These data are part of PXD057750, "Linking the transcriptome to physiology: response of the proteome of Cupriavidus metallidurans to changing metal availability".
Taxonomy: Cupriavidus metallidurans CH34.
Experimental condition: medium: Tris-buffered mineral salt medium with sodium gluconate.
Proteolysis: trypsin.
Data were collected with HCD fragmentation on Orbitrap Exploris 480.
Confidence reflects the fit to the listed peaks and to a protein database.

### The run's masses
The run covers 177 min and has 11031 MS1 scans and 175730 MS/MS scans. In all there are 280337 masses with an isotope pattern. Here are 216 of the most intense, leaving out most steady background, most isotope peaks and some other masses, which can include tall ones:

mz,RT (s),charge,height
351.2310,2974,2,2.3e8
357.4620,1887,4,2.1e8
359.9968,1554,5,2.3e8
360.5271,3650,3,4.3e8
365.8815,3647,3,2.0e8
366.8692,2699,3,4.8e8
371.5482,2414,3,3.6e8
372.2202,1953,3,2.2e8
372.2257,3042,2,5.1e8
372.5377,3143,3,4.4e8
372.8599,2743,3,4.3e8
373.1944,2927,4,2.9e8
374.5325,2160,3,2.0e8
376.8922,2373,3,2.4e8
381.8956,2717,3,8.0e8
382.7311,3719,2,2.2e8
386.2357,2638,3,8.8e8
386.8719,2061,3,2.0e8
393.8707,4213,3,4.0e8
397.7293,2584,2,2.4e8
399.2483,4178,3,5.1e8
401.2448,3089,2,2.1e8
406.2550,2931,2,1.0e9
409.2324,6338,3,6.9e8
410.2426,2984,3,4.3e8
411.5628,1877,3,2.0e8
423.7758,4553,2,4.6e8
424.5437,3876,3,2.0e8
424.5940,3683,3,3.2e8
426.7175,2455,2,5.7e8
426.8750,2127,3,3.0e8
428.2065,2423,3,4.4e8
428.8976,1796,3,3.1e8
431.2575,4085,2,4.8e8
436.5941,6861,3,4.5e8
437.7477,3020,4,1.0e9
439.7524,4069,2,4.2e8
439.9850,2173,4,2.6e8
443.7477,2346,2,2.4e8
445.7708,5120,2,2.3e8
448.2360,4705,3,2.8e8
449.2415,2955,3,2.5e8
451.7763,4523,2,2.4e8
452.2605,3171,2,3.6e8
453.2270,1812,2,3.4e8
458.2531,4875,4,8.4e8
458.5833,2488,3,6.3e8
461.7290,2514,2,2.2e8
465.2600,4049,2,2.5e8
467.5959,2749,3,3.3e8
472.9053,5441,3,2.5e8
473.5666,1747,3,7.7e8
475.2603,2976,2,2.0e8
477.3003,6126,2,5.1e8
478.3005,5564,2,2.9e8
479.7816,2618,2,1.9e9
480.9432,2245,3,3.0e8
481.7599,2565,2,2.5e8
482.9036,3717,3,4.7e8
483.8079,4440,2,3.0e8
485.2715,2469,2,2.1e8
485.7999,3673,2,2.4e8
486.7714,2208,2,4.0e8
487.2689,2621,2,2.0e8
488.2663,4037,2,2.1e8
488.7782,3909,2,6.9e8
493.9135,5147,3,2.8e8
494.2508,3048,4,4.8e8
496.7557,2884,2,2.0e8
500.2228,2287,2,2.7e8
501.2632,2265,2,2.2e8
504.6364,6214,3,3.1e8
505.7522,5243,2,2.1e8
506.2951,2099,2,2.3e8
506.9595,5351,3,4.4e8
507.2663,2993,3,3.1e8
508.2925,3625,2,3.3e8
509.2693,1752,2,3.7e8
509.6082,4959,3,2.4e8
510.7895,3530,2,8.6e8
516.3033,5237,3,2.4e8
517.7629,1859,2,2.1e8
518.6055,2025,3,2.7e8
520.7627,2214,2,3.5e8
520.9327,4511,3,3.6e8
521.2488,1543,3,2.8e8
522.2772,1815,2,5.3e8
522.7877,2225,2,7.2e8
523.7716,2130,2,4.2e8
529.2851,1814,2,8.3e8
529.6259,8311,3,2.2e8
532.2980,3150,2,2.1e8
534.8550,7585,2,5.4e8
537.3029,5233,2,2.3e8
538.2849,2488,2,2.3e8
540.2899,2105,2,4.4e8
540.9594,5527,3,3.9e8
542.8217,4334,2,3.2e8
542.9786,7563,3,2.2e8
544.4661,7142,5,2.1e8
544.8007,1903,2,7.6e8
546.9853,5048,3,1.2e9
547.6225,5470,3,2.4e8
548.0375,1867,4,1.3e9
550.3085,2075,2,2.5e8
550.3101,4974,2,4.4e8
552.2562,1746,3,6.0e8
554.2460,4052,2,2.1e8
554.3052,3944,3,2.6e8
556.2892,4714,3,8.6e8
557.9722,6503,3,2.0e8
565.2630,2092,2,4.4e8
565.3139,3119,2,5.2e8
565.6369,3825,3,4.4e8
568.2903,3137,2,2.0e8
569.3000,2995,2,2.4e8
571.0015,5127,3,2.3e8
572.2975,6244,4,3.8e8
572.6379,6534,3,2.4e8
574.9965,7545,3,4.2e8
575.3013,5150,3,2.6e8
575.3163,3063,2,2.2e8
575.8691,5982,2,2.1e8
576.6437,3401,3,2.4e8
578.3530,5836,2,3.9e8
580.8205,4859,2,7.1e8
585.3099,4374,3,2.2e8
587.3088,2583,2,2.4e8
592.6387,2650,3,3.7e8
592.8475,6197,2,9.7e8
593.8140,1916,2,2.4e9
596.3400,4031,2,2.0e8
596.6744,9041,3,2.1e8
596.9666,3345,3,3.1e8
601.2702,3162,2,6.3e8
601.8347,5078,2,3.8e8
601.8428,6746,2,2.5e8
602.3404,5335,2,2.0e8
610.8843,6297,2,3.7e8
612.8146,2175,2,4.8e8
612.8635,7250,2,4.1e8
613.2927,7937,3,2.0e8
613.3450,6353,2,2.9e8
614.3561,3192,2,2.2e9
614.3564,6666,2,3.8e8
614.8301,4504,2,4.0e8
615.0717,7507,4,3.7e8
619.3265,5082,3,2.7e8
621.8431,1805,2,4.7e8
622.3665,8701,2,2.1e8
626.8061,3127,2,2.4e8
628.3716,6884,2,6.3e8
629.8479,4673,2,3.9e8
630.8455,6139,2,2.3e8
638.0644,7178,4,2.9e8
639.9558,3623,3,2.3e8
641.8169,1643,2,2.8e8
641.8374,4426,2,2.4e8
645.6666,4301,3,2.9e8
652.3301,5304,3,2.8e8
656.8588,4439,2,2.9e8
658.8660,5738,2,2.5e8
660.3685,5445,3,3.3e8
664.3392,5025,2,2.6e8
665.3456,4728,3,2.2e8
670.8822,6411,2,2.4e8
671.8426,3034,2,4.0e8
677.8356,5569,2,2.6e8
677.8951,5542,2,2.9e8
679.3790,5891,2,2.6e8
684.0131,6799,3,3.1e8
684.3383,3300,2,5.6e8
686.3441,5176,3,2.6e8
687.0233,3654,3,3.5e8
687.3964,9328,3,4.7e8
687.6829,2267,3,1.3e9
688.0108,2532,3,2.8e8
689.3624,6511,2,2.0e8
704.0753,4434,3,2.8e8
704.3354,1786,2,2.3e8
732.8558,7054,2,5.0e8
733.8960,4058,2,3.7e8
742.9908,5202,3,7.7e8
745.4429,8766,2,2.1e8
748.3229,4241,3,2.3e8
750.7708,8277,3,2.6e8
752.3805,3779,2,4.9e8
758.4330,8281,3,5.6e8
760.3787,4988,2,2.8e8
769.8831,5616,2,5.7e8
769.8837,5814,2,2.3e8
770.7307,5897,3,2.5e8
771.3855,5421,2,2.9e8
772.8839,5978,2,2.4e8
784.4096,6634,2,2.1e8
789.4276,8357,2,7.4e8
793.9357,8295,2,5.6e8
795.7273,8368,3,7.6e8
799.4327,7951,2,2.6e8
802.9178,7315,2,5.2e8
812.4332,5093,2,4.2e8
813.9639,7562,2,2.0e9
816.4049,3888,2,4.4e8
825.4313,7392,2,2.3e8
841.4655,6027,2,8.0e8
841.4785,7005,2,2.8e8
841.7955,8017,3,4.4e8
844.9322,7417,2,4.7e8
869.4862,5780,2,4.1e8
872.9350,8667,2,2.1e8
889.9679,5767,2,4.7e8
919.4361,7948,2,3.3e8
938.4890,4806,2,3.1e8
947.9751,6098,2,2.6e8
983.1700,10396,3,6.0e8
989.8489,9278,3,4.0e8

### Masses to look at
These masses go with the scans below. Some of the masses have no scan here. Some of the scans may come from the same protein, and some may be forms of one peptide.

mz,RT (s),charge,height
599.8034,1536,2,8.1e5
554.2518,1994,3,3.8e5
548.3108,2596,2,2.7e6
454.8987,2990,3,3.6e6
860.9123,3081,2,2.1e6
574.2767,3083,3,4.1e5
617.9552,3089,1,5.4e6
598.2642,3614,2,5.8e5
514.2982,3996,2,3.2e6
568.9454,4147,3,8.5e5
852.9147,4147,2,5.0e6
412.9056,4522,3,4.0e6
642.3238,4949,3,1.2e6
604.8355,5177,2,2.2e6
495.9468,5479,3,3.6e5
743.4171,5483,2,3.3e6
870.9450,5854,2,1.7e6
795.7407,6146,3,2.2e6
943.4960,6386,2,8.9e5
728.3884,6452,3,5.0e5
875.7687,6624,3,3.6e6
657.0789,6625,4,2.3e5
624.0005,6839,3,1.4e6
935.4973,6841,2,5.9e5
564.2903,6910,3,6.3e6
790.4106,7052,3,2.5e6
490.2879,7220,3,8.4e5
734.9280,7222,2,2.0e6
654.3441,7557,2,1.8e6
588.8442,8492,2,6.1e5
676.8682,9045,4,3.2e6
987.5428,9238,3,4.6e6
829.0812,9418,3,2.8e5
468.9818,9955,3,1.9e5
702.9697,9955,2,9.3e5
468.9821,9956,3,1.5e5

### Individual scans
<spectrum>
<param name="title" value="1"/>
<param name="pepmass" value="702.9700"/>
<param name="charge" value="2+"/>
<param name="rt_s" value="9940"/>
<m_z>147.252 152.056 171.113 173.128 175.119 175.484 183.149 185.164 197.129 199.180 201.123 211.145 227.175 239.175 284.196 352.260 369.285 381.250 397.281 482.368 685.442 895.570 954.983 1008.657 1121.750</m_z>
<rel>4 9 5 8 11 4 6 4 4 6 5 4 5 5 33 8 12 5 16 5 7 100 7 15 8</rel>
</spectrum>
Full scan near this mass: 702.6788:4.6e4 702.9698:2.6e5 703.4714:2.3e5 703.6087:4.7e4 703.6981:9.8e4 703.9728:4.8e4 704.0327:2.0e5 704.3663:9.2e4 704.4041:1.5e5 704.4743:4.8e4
Candidate sequences:
  LGILLPIAVVGALR (0.90)
Fragment annotation:
171.113	b2
175.119	y1
183.149	internal LP-CO
199.180	internal IL-CO
211.145	internal LP
227.175	internal IL
284.196	b3
369.285	a4
381.250	internal PIAV
397.281	b4
685.442	y7
895.570	y9
1008.657	y10
1121.750	y11

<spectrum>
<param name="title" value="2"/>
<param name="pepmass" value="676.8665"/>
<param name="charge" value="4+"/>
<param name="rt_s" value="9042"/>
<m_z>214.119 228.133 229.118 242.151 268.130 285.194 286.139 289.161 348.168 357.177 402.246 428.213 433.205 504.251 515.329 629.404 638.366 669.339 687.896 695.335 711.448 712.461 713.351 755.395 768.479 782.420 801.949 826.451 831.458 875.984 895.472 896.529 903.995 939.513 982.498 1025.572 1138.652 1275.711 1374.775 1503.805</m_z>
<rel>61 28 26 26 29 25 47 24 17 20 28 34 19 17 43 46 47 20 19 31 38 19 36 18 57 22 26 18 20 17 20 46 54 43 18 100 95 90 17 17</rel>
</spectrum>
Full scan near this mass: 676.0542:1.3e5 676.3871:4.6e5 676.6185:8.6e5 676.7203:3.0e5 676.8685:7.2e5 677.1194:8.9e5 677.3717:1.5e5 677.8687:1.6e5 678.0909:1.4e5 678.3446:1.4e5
Candidate sequences:
  AAAVDPSTLAGFVEVHIEQGPVLLNR isolated at M+1 (0.99)
Fragment annotation:
214.119	b3
228.133	internal LN
229.118	internal VE
242.151	internal AAV
286.139	internal AVD
289.161	y2
357.177	internal AAVD
402.246	y3
428.213	b5
433.205	internal GFVE
515.329	y4
638.366	y11^2
687.896	y12^2
695.335	b8-H2O
711.448	y6
713.351	b8
768.479	y7
801.949	y14^2
896.529	y8
903.995	y16^2
939.513	y17^2
1025.572	y9
1138.652	y10
1275.711	y11
1374.775	y12
1503.805	y13

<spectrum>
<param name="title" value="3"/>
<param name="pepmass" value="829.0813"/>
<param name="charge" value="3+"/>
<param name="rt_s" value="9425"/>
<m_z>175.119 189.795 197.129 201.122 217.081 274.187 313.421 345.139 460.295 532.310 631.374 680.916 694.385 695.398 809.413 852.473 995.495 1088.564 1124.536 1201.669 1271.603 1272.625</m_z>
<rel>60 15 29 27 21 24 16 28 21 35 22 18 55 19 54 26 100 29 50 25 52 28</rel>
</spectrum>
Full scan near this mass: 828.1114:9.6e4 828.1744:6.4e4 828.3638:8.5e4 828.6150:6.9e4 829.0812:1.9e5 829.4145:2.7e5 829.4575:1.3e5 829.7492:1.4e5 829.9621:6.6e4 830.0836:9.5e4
Candidate sequences:
  TDQPVTLSSLTAFEWDSFSVVR (0.90)
Fragment annotation:
175.119	y1
197.129	internal PV
201.122	internal VT
217.081	b2
274.187	y2
345.139	b3
694.385	y6
809.413	y7
995.495	y8
1124.536	y9
1271.603	y10

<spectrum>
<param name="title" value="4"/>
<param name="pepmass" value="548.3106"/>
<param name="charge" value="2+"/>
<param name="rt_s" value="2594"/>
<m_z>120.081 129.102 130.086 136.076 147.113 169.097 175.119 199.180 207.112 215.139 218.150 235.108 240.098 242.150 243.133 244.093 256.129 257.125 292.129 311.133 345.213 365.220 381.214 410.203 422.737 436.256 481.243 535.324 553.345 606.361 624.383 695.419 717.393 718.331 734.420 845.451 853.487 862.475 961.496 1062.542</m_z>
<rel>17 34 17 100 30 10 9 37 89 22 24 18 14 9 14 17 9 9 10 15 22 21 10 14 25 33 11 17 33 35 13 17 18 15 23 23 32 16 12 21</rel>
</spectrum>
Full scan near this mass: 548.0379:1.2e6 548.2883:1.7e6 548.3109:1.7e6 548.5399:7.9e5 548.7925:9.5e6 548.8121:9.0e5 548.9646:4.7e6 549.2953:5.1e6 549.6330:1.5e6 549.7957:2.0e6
Candidate sequences:
  LESAAAPAPLR (0.99)
Fragment annotation:
175.119	y1
215.139	a2
243.133	b2
553.345	y5
624.383	y6
695.419	y7
853.487	y9
Likely co-fragmented peptide: AYQQAVAFAK/2 at m/z 548.79, with y1 147.113, y2 218.150, b2 235.108, y3 365.220, y4 436.256, y5 535.324, y6 606.361, y7 734.420, y8 862.475

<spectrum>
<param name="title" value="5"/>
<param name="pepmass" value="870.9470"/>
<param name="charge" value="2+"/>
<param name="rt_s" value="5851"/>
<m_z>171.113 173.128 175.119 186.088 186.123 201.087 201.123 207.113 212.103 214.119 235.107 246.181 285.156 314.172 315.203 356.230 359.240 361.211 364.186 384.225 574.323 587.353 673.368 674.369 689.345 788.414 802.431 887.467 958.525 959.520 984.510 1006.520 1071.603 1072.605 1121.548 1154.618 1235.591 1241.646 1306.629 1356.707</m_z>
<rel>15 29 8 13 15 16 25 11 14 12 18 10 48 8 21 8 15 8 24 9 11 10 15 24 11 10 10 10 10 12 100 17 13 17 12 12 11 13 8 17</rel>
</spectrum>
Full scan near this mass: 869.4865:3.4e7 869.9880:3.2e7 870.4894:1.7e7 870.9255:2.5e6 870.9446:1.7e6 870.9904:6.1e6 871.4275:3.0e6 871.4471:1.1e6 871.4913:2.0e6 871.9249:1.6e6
Candidate sequences:
  EALADSGLPGAGDIDALR (0.90)
Fragment annotation:
175.119	y1
186.088	internal GAG
201.087	b2
314.172	b3
359.240	y3
587.353	y5
887.467	y9
984.510	y10
1154.618	y12
1241.646	y13

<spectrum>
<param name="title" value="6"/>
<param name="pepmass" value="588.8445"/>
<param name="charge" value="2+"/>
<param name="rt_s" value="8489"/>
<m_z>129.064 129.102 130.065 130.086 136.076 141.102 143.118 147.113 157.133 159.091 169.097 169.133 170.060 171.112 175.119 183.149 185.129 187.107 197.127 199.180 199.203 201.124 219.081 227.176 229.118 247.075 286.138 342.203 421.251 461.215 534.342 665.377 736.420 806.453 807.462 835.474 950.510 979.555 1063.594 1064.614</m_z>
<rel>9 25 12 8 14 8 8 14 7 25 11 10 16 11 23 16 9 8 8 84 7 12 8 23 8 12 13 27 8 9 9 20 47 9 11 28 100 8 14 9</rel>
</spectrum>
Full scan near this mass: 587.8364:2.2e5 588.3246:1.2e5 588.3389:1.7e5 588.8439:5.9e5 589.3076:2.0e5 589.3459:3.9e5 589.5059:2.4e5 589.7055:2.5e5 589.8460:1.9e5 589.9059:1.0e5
Candidate sequences:
  IIDVAMLFVR (0.99)
Fragment annotation:
143.118	internal VA-CO
171.112	internal VA
175.119	y1
199.180	a2
201.124	internal ID-CO
227.176	b2
229.118	internal ID
286.138	internal DVA
342.203	b3
421.251	y3
534.342	y4
665.377	y5
736.420	y6
835.474	y7
950.510	y8
1063.594	y9

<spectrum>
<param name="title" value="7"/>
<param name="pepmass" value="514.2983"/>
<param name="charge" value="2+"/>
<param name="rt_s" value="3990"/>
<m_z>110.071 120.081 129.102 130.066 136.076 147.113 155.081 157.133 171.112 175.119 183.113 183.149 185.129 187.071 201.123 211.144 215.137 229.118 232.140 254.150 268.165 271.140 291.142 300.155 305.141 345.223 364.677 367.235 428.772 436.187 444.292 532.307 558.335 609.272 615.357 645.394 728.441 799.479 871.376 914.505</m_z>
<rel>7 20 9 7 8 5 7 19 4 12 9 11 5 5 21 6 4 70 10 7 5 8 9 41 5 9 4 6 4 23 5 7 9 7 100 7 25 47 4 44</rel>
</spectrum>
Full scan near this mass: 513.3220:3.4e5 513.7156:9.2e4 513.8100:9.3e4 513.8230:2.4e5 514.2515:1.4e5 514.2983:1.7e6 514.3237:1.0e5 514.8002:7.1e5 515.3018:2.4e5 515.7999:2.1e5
Candidate sequences:
  IDAIGNVIGR (0.99)
Fragment annotation:
157.133	internal AI-CO
171.112	internal IG
175.119	y1
185.129	internal AI
187.071	internal DA
201.123	a2
229.118	b2
232.140	y2
271.140	internal GNV
300.155	b3
345.223	y3
444.292	y4
558.335	y5
615.357	y6
728.441	y7
799.479	y8
914.505	y9

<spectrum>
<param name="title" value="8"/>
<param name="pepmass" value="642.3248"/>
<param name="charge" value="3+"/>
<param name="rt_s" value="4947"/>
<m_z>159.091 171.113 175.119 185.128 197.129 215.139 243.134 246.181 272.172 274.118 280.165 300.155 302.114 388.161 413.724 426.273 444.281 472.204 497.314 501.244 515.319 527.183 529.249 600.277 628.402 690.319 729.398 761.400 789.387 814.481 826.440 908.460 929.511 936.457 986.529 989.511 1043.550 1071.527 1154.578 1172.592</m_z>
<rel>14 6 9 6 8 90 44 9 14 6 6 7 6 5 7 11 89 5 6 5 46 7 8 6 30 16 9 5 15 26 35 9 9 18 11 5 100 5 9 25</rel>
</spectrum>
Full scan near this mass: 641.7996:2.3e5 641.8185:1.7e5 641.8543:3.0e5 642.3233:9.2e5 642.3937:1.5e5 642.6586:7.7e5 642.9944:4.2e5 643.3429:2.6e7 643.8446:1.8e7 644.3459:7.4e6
Candidate sequences:
  RFEQEVFYPSLQEPR (0.99)
Fragment annotation:
175.119	y1
272.172	y2
413.724	y7^2
690.319	b5
729.398	y6
789.387	b6
826.440	y7
908.460	a7
936.457	b7
989.511	y8

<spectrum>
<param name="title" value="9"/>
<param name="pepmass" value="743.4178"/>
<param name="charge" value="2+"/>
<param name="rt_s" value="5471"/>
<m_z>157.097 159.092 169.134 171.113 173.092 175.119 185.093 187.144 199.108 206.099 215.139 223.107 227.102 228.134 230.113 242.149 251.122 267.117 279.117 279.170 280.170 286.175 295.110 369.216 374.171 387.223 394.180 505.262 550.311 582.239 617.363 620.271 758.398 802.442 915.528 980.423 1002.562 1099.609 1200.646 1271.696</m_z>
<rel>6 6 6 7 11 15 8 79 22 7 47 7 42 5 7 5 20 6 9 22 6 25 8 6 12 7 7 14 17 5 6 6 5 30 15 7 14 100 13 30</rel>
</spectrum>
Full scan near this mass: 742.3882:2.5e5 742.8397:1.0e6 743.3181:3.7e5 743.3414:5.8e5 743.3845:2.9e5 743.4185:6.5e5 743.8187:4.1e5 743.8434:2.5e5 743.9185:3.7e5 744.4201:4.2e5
Candidate sequences:
  TIATPSLGQSILER (0.99)
Fragment annotation:
157.097	internal PS-CO
171.113	internal LG
173.092	internal AT
175.119	y1
185.093	internal PS
187.144	a2
199.108	internal TP
215.139	b2
286.175	b3
369.216	b4-H2O
387.223	b4
550.311	y10^2
617.363	y5
802.442	y7
915.528	y8
1002.562	y9
1099.609	y10
1200.646	y11
1271.696	y12

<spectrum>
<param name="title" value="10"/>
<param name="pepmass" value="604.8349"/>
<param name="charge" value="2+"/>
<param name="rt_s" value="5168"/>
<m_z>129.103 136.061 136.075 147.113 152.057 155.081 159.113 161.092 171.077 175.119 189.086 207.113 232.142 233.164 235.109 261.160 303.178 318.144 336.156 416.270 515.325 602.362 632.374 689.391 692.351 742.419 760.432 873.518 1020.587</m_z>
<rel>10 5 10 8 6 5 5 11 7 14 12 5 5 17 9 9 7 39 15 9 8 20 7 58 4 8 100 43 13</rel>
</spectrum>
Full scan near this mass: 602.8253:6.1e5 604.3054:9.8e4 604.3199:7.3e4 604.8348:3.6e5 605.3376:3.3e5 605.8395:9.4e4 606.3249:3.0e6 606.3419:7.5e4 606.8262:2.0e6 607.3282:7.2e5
Candidate sequences:
  TSFLASSVLAGR (0.99)
Fragment annotation:
161.092	a2
171.077	b2-H2O
175.119	y1
189.086	b2
207.113	internal SF-CO
232.142	y2
233.164	internal FL-CO
235.109	internal SF
261.160	internal FL
303.178	y3
318.144	b3-H2O
336.156	b3
416.270	y4
515.325	y5
602.362	y6
689.391	y7
742.419	y8-H2O
760.432	y8
873.518	y9
1020.587	y10

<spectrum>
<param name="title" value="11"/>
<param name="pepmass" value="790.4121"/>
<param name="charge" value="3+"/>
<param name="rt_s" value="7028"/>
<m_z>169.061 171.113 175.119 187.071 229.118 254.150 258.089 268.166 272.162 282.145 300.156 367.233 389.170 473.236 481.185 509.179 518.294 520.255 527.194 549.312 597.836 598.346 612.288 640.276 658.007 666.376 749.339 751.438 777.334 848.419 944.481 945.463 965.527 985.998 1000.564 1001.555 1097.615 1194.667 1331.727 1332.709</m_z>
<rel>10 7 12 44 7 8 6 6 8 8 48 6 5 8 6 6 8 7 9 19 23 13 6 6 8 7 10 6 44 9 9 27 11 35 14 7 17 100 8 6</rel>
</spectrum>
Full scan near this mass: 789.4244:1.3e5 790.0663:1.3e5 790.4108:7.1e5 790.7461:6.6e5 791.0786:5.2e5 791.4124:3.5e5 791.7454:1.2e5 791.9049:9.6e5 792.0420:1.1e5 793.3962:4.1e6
Candidate sequences:
  EGLVPC[Carbamidomethyl]GPDLHPPPGSMIQVLR (0.90)
Fragment annotation:
169.061	b2-H2O
171.113	internal GL
175.119	y1
187.071	b2
229.118	internal DL
258.089	internal PC[Carbamidomethyl]
272.162	a3
282.145	b3-H2O
300.156	b3
367.233	internal GLVP
527.194	internal PC[Carbamidomethyl]GPD
549.312	y10^2
597.836	y11^2
640.276	internal PC[Carbamidomethyl]GPDL
666.376	y12^2
985.998	y18^2
1000.564	y9
1097.615	y10
1194.667	y11
1331.727	y12

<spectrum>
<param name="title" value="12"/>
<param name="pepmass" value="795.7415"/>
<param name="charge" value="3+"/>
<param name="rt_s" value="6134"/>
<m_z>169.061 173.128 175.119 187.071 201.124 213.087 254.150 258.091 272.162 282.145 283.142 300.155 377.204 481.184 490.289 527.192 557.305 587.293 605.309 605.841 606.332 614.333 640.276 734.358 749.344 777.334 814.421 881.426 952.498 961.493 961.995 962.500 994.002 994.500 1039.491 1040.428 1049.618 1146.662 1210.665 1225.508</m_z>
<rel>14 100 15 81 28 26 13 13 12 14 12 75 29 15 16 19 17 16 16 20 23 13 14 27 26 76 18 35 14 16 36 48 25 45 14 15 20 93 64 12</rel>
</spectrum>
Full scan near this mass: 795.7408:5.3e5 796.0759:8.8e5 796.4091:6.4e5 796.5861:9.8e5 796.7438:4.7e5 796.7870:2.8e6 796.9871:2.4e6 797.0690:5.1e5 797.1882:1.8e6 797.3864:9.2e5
Relative to scan 11, the neutral mass is about 15.99 Da heavier. Recurring here: scan 11's b2, b3 and y1. Shifted by that mass, divided by the ion's charge: scan 11's y10^2 to 557.305, y11 to 1210.665, y11^2 to 605.841, y18^2 to 994.002.
Candidate sequences:
  EGLVPC[Carbamidomethyl]GPDLHPPPGSM[Oxidation]IQVLR (0.90)
Fragment annotation:
169.061	b2-H2O
175.119	y1
187.071	b2
272.162	a3
282.145	b3-H2O
300.155	b3
527.192	internal PC[Carbamidomethyl]GPD
557.305	y10^2
605.841	y11^2
640.276	internal PC[Carbamidomethyl]GPDL
961.995	y18-CH4SO^2
962.500	y18-CH4SO^2+i
994.002	y18^2
994.500	y18^2+i
1049.618	y10-CH4SO
1146.662	y11-CH4SO
1210.665	y11

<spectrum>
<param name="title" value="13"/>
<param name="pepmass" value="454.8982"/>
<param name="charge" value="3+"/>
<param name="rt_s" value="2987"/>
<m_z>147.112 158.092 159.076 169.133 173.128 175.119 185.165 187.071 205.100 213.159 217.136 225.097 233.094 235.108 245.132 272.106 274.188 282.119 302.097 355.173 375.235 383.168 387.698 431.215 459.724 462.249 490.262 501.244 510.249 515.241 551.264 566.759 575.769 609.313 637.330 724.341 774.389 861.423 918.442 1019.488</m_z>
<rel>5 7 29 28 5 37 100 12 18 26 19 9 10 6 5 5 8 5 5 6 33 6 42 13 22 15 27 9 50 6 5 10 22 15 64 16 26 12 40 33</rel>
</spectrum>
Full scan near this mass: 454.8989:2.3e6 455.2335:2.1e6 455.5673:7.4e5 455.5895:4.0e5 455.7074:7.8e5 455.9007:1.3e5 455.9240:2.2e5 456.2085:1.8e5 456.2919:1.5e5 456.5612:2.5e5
Candidate sequences:
  VLMTGSHFDTVR (0.99)
Fragment annotation:
158.092	y1-NH3
159.076	internal TG
175.119	y1
185.165	a2
205.100	internal MT-CO
213.159	b2
217.136	internal LM-CO
225.097	internal SH
233.094	internal MT
245.132	internal LM
274.188	y2
282.119	internal GSH
375.235	y3
383.168	internal TGSH
387.698	y6^2
431.215	y7^2
459.724	y8^2
490.262	y4
501.244	y9-H2O^2
510.249	y9^2
566.759	y10-H2O^2
575.769	y10^2
637.330	y5
774.389	y6
861.423	y7
918.442	y8
1019.488	y9
Likely co-fragmented peptide: DADFGMVR/2 at m/z 455.71, with b2 187.071, b3 302.097, y4 462.249, y5 609.313, y6 724.341

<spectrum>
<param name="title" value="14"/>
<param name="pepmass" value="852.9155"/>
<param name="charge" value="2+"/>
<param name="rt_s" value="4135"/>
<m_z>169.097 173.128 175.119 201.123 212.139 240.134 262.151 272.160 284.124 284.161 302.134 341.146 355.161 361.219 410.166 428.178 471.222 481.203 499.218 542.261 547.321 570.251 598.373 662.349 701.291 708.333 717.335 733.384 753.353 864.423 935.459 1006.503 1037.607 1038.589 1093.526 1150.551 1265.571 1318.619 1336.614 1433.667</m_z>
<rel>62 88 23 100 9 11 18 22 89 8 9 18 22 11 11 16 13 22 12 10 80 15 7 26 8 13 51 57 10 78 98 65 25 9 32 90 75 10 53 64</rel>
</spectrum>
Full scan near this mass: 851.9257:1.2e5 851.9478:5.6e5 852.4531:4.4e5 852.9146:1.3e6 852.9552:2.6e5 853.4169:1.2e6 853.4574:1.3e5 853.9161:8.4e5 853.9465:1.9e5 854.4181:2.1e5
Candidate sequences:
  SLAPADGSAAMADSVVSR (0.99)
Fragment annotation:
169.097	internal AP
173.128	a2
175.119	y1
201.123	b2
240.134	internal APA
262.151	y2
272.160	b3
284.124	internal PAD
302.134	internal DSV
341.146	internal PADG
355.161	internal APAD
361.219	y3
428.178	internal PADGS
547.321	y5
662.349	y6
708.333	y15-H2O^2
717.335	y15^2
733.384	y7
864.423	y8
935.459	y9
1006.503	y10
1093.526	y11
1150.551	y12
1265.571	y13
1336.614	y14
1433.667	y15

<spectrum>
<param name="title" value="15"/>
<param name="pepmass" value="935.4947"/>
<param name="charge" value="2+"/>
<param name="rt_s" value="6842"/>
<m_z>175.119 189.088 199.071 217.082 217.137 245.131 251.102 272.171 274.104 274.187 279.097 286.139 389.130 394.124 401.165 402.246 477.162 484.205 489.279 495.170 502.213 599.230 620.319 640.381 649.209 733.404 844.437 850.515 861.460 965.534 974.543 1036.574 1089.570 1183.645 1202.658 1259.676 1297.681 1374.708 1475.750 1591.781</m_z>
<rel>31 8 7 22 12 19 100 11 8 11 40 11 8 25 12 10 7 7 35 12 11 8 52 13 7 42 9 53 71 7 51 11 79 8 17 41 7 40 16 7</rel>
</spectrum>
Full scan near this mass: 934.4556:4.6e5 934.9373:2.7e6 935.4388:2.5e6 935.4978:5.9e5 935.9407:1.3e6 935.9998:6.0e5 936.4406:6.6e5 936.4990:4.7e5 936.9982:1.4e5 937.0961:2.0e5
Candidate sequences:
  IMVASANFADPLPTAVPR (0.99)
Fragment annotation:
175.119	y1
217.137	a2
245.131	b2
272.171	y2
640.381	y6
850.515	y8
965.534	y9
1036.574	y10
1183.645	y11
1297.681	y12

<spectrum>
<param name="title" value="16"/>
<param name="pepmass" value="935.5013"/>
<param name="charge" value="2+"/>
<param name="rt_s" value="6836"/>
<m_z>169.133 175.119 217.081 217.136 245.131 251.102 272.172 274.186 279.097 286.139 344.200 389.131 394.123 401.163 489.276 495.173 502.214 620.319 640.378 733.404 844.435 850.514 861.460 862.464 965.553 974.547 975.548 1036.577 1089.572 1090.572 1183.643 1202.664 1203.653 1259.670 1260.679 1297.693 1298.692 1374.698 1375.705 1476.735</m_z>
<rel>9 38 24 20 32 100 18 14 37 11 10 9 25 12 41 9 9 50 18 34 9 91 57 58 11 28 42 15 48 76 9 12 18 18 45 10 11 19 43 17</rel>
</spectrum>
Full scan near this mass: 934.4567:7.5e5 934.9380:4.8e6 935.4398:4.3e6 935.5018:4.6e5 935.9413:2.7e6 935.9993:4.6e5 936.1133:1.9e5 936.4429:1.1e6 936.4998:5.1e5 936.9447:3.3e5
The same precursor as scan 15 and at about the same time. Recurring here: that scan's b2, y1, y2, y6, y8, y10, y11 and y12.
Candidate sequences:
  IMVASANFADPLPTAVPR (0.99)
Fragment annotation:
175.119	y1
217.136	a2
245.131	b2
272.172	y2
344.200	b3
640.378	y6
850.514	y8
1036.577	y10
1183.643	y11
1297.693	y12
1298.692	y12+i

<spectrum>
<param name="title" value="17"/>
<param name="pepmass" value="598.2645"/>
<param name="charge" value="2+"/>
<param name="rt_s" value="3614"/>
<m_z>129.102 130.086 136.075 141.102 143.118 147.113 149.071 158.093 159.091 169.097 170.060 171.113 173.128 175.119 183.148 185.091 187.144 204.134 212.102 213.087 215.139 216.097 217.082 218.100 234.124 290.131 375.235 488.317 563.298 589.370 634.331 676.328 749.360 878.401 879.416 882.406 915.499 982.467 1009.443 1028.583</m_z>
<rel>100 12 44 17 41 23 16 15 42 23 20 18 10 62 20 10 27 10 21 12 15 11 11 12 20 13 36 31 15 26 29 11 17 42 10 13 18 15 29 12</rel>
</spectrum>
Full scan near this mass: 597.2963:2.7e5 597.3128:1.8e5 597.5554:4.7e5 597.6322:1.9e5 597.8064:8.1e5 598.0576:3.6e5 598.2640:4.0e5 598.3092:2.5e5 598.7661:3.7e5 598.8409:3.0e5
Candidate sequences:
  WMEDAGMTVR (0.99)
Fragment annotation:
158.093	y1-NH3
159.091	imm W
175.119	y1
290.131	a2
375.235	y3
563.298	y5
634.331	y6
749.360	y7
878.401	y8
1009.443	y9

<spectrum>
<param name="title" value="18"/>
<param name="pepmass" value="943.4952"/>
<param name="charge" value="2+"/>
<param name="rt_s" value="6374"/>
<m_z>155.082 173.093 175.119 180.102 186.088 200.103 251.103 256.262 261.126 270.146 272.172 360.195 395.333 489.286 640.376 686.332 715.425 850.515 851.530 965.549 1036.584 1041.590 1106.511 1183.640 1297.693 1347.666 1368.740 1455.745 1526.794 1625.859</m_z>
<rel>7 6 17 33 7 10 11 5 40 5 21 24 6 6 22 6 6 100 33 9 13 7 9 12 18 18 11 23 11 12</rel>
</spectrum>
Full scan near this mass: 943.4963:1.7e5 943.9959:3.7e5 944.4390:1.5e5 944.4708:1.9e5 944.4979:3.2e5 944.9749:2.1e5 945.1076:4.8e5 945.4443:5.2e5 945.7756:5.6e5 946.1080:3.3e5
Compared with scan 16, this peptide measures about 15.99 Da heavier. Shared peaks include scan 16's y1, y2, y6, y8, y10, y11 and y12. Moved by the same mass: scan 16's b2 to 261.126, b3 to 360.195.
Candidate sequences:
  IM[Oxidation]VASANFADPLPTAVPR (0.99)
Fragment annotation:
155.082	internal TA-H2O
173.093	internal TA
175.119	y1
186.088	internal AN
261.126	b2
270.146	internal PTA
272.172	y2
360.195	b3
640.376	y6
850.515	y8
965.549	y9
1036.584	y10
1183.640	y11
1297.693	y12
1368.740	y13
1455.745	y14
1526.794	y15
1625.859	y16

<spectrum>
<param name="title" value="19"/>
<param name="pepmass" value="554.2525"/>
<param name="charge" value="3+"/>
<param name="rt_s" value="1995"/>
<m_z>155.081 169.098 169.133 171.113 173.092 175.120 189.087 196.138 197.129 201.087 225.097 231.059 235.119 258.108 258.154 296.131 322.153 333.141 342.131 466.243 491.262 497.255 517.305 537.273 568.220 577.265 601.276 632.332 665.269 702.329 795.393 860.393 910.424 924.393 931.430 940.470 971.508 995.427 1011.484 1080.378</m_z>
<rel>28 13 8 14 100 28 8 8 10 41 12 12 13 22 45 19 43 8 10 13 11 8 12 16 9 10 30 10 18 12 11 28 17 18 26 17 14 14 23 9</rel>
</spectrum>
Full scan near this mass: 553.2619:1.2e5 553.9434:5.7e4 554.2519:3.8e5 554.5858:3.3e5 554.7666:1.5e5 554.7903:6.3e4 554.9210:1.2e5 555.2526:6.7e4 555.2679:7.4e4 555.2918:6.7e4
Candidate sequences:
  AEGLASHAGTTPMDM[Oxidation]R (0.98)
Fragment annotation:
171.113	internal GL
173.092	a2
175.120	y1
201.087	b2
225.097	internal SH
258.108	b3
258.154	y2-CH4SO
322.153	y2
333.141	y5^2
568.220	y4
601.276	y5-CH4SO
665.269	y5
702.329	y13^2
860.393	y8-CH4SO
924.393	y8
931.430	y9-CH4SO
995.427	y9

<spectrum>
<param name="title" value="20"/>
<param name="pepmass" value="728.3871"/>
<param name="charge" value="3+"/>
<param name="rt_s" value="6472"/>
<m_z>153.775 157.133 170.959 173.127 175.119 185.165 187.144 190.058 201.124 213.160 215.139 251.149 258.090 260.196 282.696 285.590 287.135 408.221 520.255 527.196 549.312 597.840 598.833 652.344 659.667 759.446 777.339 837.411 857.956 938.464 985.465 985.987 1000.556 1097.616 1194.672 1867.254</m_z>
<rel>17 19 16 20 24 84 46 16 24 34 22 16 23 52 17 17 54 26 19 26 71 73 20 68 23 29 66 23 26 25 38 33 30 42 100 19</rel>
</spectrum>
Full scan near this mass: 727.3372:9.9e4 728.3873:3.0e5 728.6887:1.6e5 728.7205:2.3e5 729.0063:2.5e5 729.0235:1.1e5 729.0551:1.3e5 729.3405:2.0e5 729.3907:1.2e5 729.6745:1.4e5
Compared with scan 11, the neutral mass is about 186.07 Da lighter. Shared peaks include that scan's y1, y9, y10, y10^2, y11, y11^2 and y18^2.
Candidate sequences:
  LVPC[Carbamidomethyl]GPDLHPPPGSMIQVLR (0.90)
Fragment annotation:
175.119	y1
185.165	a2
213.160	b2
251.149	internal LH
258.090	internal PC[Carbamidomethyl]
527.196	internal PC[Carbamidomethyl]GPD
549.312	y10^2
597.840	y11^2
759.446	y6
985.987	y18^2
1000.556	y9
1097.616	y10
1194.672	y11

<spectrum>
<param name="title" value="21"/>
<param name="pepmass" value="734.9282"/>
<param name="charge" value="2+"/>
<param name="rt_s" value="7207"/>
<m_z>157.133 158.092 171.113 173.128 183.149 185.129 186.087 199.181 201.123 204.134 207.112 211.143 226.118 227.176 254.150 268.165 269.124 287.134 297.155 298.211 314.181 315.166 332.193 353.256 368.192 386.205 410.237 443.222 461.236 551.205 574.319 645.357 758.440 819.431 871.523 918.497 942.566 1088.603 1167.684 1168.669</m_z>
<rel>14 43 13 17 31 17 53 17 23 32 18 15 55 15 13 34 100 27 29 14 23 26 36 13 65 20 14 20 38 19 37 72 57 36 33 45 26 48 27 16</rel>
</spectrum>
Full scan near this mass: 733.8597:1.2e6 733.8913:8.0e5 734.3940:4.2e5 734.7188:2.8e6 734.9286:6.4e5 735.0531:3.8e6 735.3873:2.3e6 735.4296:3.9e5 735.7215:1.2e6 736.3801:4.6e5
Candidate sequences:
  GLPLGIVTQIAGSSR (0.90)
Fragment annotation:
158.092	y1-NH3
171.113	b2
268.165	b3
819.431	y8
918.497	y9
1088.603	y11
Likely co-fragmented peptide: NATVVSFDNSPQALLALEQGK/3 at m/z 734.72, with b2 186.087, y2 204.134, b3 287.134, y3 332.193, b4 386.205, y4 461.236, y5 574.319, y6 645.357, y7 758.440, y8 871.523, y9 942.566

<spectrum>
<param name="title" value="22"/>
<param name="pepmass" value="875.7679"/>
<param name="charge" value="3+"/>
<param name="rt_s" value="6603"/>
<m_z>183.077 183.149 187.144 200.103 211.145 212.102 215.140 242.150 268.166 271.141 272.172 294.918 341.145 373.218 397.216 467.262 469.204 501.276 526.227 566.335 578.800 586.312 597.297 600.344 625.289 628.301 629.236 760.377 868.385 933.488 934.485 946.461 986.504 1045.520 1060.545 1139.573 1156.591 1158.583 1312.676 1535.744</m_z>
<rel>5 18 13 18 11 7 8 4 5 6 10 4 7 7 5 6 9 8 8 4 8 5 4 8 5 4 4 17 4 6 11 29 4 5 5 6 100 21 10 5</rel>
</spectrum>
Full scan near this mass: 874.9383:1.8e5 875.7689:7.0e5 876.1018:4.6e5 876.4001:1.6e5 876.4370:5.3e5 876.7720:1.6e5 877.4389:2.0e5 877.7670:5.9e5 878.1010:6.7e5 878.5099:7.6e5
Candidate sequences:
  AQATLVTC[Carbamidomethyl]PNEQGVPLWC[Carbamidomethyl]VQTPR (0.90)
Fragment annotation:
183.077	b2-NH3
183.149	internal PL-CO
187.144	internal TL-CO
200.103	b2
211.145	internal PL
212.102	internal PN
215.140	internal TL
271.141	b3
272.172	y2
341.145	internal PNE
373.218	y3
467.262	b5-H2O
469.204	internal PNEQ
501.276	y4
526.227	internal PNEQG
566.335	b6-H2O
578.800	y9^2
600.344	y5
625.289	internal PNEQGV
760.377	y6
946.461	y7
1139.573	y9-NH3
1156.591	y9
1312.676	y11

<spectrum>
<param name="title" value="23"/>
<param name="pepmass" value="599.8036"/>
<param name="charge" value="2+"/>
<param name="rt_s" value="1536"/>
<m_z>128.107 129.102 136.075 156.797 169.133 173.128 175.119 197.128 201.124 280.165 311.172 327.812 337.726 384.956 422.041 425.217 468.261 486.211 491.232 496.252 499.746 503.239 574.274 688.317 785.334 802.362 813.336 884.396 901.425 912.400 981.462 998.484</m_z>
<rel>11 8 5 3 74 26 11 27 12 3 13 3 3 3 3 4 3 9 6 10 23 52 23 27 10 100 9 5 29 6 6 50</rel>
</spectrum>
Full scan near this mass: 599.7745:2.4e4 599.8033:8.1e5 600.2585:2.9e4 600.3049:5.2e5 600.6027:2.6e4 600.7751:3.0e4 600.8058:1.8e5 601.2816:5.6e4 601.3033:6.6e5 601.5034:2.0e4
Candidate sequences:
  VTPVNNAPC[Carbamidomethyl]AR (0.99)
Fragment annotation:
169.133	internal PV-CO
173.128	a2
175.119	y1
197.128	internal PV
201.124	b2
280.165	b3-H2O
311.172	internal PVN
425.217	internal PVNN
486.211	y4-NH3
491.232	y9-NH3^2
496.252	internal PVNNA
499.746	y9^2
503.239	y4
574.274	y5
688.317	y6
785.334	y7-NH3
802.362	y7
884.396	y8-NH3
901.425	y8
981.462	y9-NH3
998.484	y9

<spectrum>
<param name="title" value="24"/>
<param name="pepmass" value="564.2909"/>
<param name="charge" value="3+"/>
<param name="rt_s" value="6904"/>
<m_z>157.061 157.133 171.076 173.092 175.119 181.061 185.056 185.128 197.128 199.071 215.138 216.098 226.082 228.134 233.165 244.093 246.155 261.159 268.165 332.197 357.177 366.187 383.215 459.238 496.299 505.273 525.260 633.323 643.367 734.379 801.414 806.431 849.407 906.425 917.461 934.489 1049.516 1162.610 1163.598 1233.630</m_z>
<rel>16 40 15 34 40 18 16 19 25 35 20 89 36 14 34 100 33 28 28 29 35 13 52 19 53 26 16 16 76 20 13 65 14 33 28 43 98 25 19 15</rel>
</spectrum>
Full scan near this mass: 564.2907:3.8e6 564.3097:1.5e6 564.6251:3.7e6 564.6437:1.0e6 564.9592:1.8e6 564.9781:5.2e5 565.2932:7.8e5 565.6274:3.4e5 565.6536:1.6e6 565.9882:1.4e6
Candidate sequences: unidentified
Part of the spectrum fits: LFALINLGDTQQTTR/3 at m/z 564.31, with y1 175.119, b2 261.159, b3 332.197, y4 505.273, y6 734.379, y7 849.407, y8 906.425

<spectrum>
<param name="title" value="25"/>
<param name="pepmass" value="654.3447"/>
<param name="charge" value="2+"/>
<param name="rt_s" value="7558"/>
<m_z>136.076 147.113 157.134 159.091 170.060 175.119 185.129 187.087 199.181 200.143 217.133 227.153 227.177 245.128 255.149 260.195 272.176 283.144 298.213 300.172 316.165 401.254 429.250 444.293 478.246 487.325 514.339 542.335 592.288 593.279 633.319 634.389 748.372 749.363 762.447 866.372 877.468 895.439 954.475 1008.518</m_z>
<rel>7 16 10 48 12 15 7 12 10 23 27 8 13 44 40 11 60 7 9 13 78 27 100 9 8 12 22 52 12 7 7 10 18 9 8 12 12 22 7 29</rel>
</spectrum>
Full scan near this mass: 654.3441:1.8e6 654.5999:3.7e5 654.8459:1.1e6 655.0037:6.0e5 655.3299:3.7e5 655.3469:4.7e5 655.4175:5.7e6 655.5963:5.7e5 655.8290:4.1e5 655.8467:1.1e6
Candidate sequences:
  WLMDQFGAVLK (0.99)
Fragment annotation:
147.113	y1
159.091	imm W
260.195	y2
272.176	a2
300.172	b2
487.325	y5
634.389	y6
762.447	y7
877.468	y8
1008.518	y9
Likely co-fragmented peptide: GPGIVLC[Carbamidomethyl]QEIFGVNATMR/3 at m/z 654.67, with y1 175.119, y4 478.246, y5 592.288, y7 748.372, y8 895.439, b9 954.475

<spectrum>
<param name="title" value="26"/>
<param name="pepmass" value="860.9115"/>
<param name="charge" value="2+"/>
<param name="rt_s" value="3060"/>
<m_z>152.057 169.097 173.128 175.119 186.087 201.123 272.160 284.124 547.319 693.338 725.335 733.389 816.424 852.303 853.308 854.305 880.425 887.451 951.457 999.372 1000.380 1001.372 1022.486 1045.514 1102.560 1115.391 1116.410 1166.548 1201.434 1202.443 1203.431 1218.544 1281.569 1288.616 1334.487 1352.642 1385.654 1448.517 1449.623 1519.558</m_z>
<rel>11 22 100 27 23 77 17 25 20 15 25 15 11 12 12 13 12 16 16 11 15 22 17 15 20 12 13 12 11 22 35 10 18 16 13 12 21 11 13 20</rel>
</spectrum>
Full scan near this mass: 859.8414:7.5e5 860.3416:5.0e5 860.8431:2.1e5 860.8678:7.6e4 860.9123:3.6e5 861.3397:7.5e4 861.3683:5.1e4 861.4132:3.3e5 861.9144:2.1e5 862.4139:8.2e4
Relative to scan 14, the neutral mass is about 15.99 Da heavier. Recurring here: scan 14's b2, b3, y1, y5 and y7. Shifted by that mass: scan 14's y8 to 880.425, y9 to 951.457, y10 to 1022.486, y12 to 1166.548, y13 to 1281.569.
Candidate sequences:
  SLAPADGSAAM[Oxidation]ADSVVSR (0.99)
Fragment annotation:
169.097	internal AP
173.128	a2
175.119	y1
201.123	b2
272.160	b3
284.124	internal PAD
547.319	y5
693.338	y15-CH4SO^2
725.335	y15^2
733.389	y7
816.424	y8-CH4SO
880.425	y8
951.457	y9
1022.486	y10
1166.548	y12
1281.569	y13
1288.616	y14-CH4SO

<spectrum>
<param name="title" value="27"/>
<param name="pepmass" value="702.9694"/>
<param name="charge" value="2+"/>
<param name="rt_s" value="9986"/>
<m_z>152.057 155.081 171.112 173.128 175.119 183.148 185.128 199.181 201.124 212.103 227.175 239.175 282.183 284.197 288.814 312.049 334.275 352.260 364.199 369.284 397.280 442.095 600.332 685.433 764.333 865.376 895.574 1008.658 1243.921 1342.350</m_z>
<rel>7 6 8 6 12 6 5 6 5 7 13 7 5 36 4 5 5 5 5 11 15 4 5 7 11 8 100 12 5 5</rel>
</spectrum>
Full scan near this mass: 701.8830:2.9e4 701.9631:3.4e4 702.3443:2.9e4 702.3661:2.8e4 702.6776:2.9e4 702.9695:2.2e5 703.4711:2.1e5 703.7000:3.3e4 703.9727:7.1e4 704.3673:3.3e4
Same precursor as scan 1. Recurring here: scan 1's b2, b3, b4, y1, y7, y9 and y10.
Candidate sequences:
  LGILLPIAVVGALR (0.90)
Fragment annotation:
171.112	b2
175.119	y1
185.128	internal IA
199.181	internal IL-CO
227.175	internal IL
282.183	internal PIA
284.197	b3
369.284	a4
397.280	b4
685.433	y7
895.574	y9
1008.658	y10

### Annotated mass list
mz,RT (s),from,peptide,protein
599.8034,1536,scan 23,VTPVNNAPC[Carbamidomethyl]AR,"Amidase, hydantoinase/carbamoylase (Family) (Q1LM02)"
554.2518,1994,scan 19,AEGLASHAGTTPMDM[Oxidation]R,"Amidase, hydantoinase/carbamoylase (Family) (Q1LM02)"
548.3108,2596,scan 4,LESAAAPAPLR,"Transcriptional regulator, TetR/AcrR-family (Q1LRF6)"
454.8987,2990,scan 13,VLMTGSHFDTVR,"Amidase, hydantoinase/carbamoylase (Family) (Q1LM02)"
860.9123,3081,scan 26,SLAPADGSAAM[Oxidation]ADSVVSR,Uncharacterized protein (Q1LKJ9)
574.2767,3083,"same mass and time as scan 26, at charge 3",SLAPADGSAAM[Oxidation]ADSVVSR,Uncharacterized protein (Q1LKJ9)
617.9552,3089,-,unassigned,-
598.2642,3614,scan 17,WMEDAGMTVR,"Amidase, hydantoinase/carbamoylase (Family) (Q1LM02)"
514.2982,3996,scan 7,IDAIGNVIGR,"Amidase, hydantoinase/carbamoylase (Family) (Q1LM02)"
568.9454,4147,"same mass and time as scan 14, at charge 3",SLAPADGSAAMADSVVSR,Uncharacterized protein (Q1LKJ9)
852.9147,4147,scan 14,SLAPADGSAAMADSVVSR,Uncharacterized protein (Q1LKJ9)
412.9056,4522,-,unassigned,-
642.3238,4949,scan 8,RFEQEVFYPSLQEPR,"Transcriptional regulator, TetR/AcrR-family (Q1LRF6)"
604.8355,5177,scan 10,TSFLASSVLAGR,"Amidase, hydantoinase/carbamoylase (Family) (Q1LM02)"
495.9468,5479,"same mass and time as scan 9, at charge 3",TIATPSLGQSILER,"Amidase, hydantoinase/carbamoylase (Family) (Q1LM02)"
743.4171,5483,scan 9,TIATPSLGQSILER,"Amidase, hydantoinase/carbamoylase (Family) (Q1LM02)"
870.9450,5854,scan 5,EALADSGLPGAGDIDALR,"Amidase, hydantoinase/carbamoylase (Family) (Q1LM02)"
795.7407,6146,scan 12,EGLVPC[Carbamidomethyl]GPDLHPPPGSM[Oxidation]IQVLR,Uncharacterized protein (Q1LKJ9)
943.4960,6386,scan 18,IM[Oxidation]VASANFADPLPTAVPR,Uncharacterized protein (Q1LKJ9)
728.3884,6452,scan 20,LVPC[Carbamidomethyl]GPDLHPPPGSMIQVLR,Uncharacterized protein (Q1LKJ9)
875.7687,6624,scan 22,AQATLVTC[Carbamidomethyl]PNEQGVPLWC[Carbamidomethyl]VQTPR,Uncharacterized protein (Q1LKJ9)
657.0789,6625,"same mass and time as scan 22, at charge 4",AQATLVTC[Carbamidomethyl]PNEQGVPLWC[Carbamidomethyl]VQTPR,Uncharacterized protein (Q1LKJ9)
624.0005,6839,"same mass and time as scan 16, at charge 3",IMVASANFADPLPTAVPR,Uncharacterized protein (Q1LKJ9)
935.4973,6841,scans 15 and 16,IMVASANFADPLPTAVPR,Uncharacterized protein (Q1LKJ9)
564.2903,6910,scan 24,unassigned,-
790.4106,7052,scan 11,EGLVPC[Carbamidomethyl]GPDLHPPPGSMIQVLR,Uncharacterized protein (Q1LKJ9)
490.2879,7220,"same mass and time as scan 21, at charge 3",GLPLGIVTQIAGSSR,"Amidase, hydantoinase/carbamoylase (Family) (Q1LM02)"
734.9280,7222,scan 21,GLPLGIVTQIAGSSR,"Amidase, hydantoinase/carbamoylase (Family) (Q1LM02)"
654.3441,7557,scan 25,WLMDQFGAVLK,"Amidase, hydantoinase/carbamoylase (Family) (Q1LM02)"
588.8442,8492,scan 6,IIDVAMLFVR,"Amidase, hydantoinase/carbamoylase (Family) (Q1LM02)"
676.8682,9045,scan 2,AAAVDPSTLAGFVEVHIEQGPVLLNR isolated at M+1,"Amidase, hydantoinase/carbamoylase (Family) (Q1LM02)"
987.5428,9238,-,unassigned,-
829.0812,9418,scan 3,TDQPVTLSSLTAFEWDSFSVVR,Uncharacterized protein (Q1LKJ9)
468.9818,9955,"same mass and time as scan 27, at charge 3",LGILLPIAVVGALR,"Amidase, hydantoinase/carbamoylase (Family) (Q1LM02)"
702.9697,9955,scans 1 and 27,LGILLPIAVVGALR,"Amidase, hydantoinase/carbamoylase (Family) (Q1LM02)"
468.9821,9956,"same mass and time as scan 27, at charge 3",LGILLPIAVVGALR,"Amidase, hydantoinase/carbamoylase (Family) (Q1LM02)"

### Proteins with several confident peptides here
- Scans 1, 2, 5, 6, 7, 9, 10, 13, 17, 19, 21, 23, 25 and 27: 13 peptides of Amidase, hydantoinase/carbamoylase (Family) (Rmet_1945, Q1LM02). These scans cover residues 2-15, 48-67, 79-90, 99-112, 137-148, 166-224, 229-244, 330-351 and 374-383 of its 420 residues.
- Scans 3, 11, 12, 14, 15, 16, 18, 20, 22 and 26: 6 peptides of Uncharacterized protein (Rmet_2450, Q1LKJ9). These scans cover residues 27-44, 52-73, 86-107 and 120-160 of its 176 residues.
- Scans 4 and 8: 2 peptides of Transcriptional regulator, TetR/AcrR-family (Rmet_0384, Q1LRF6). These scans cover residues 8-18 and 80-94 of its 212 residues.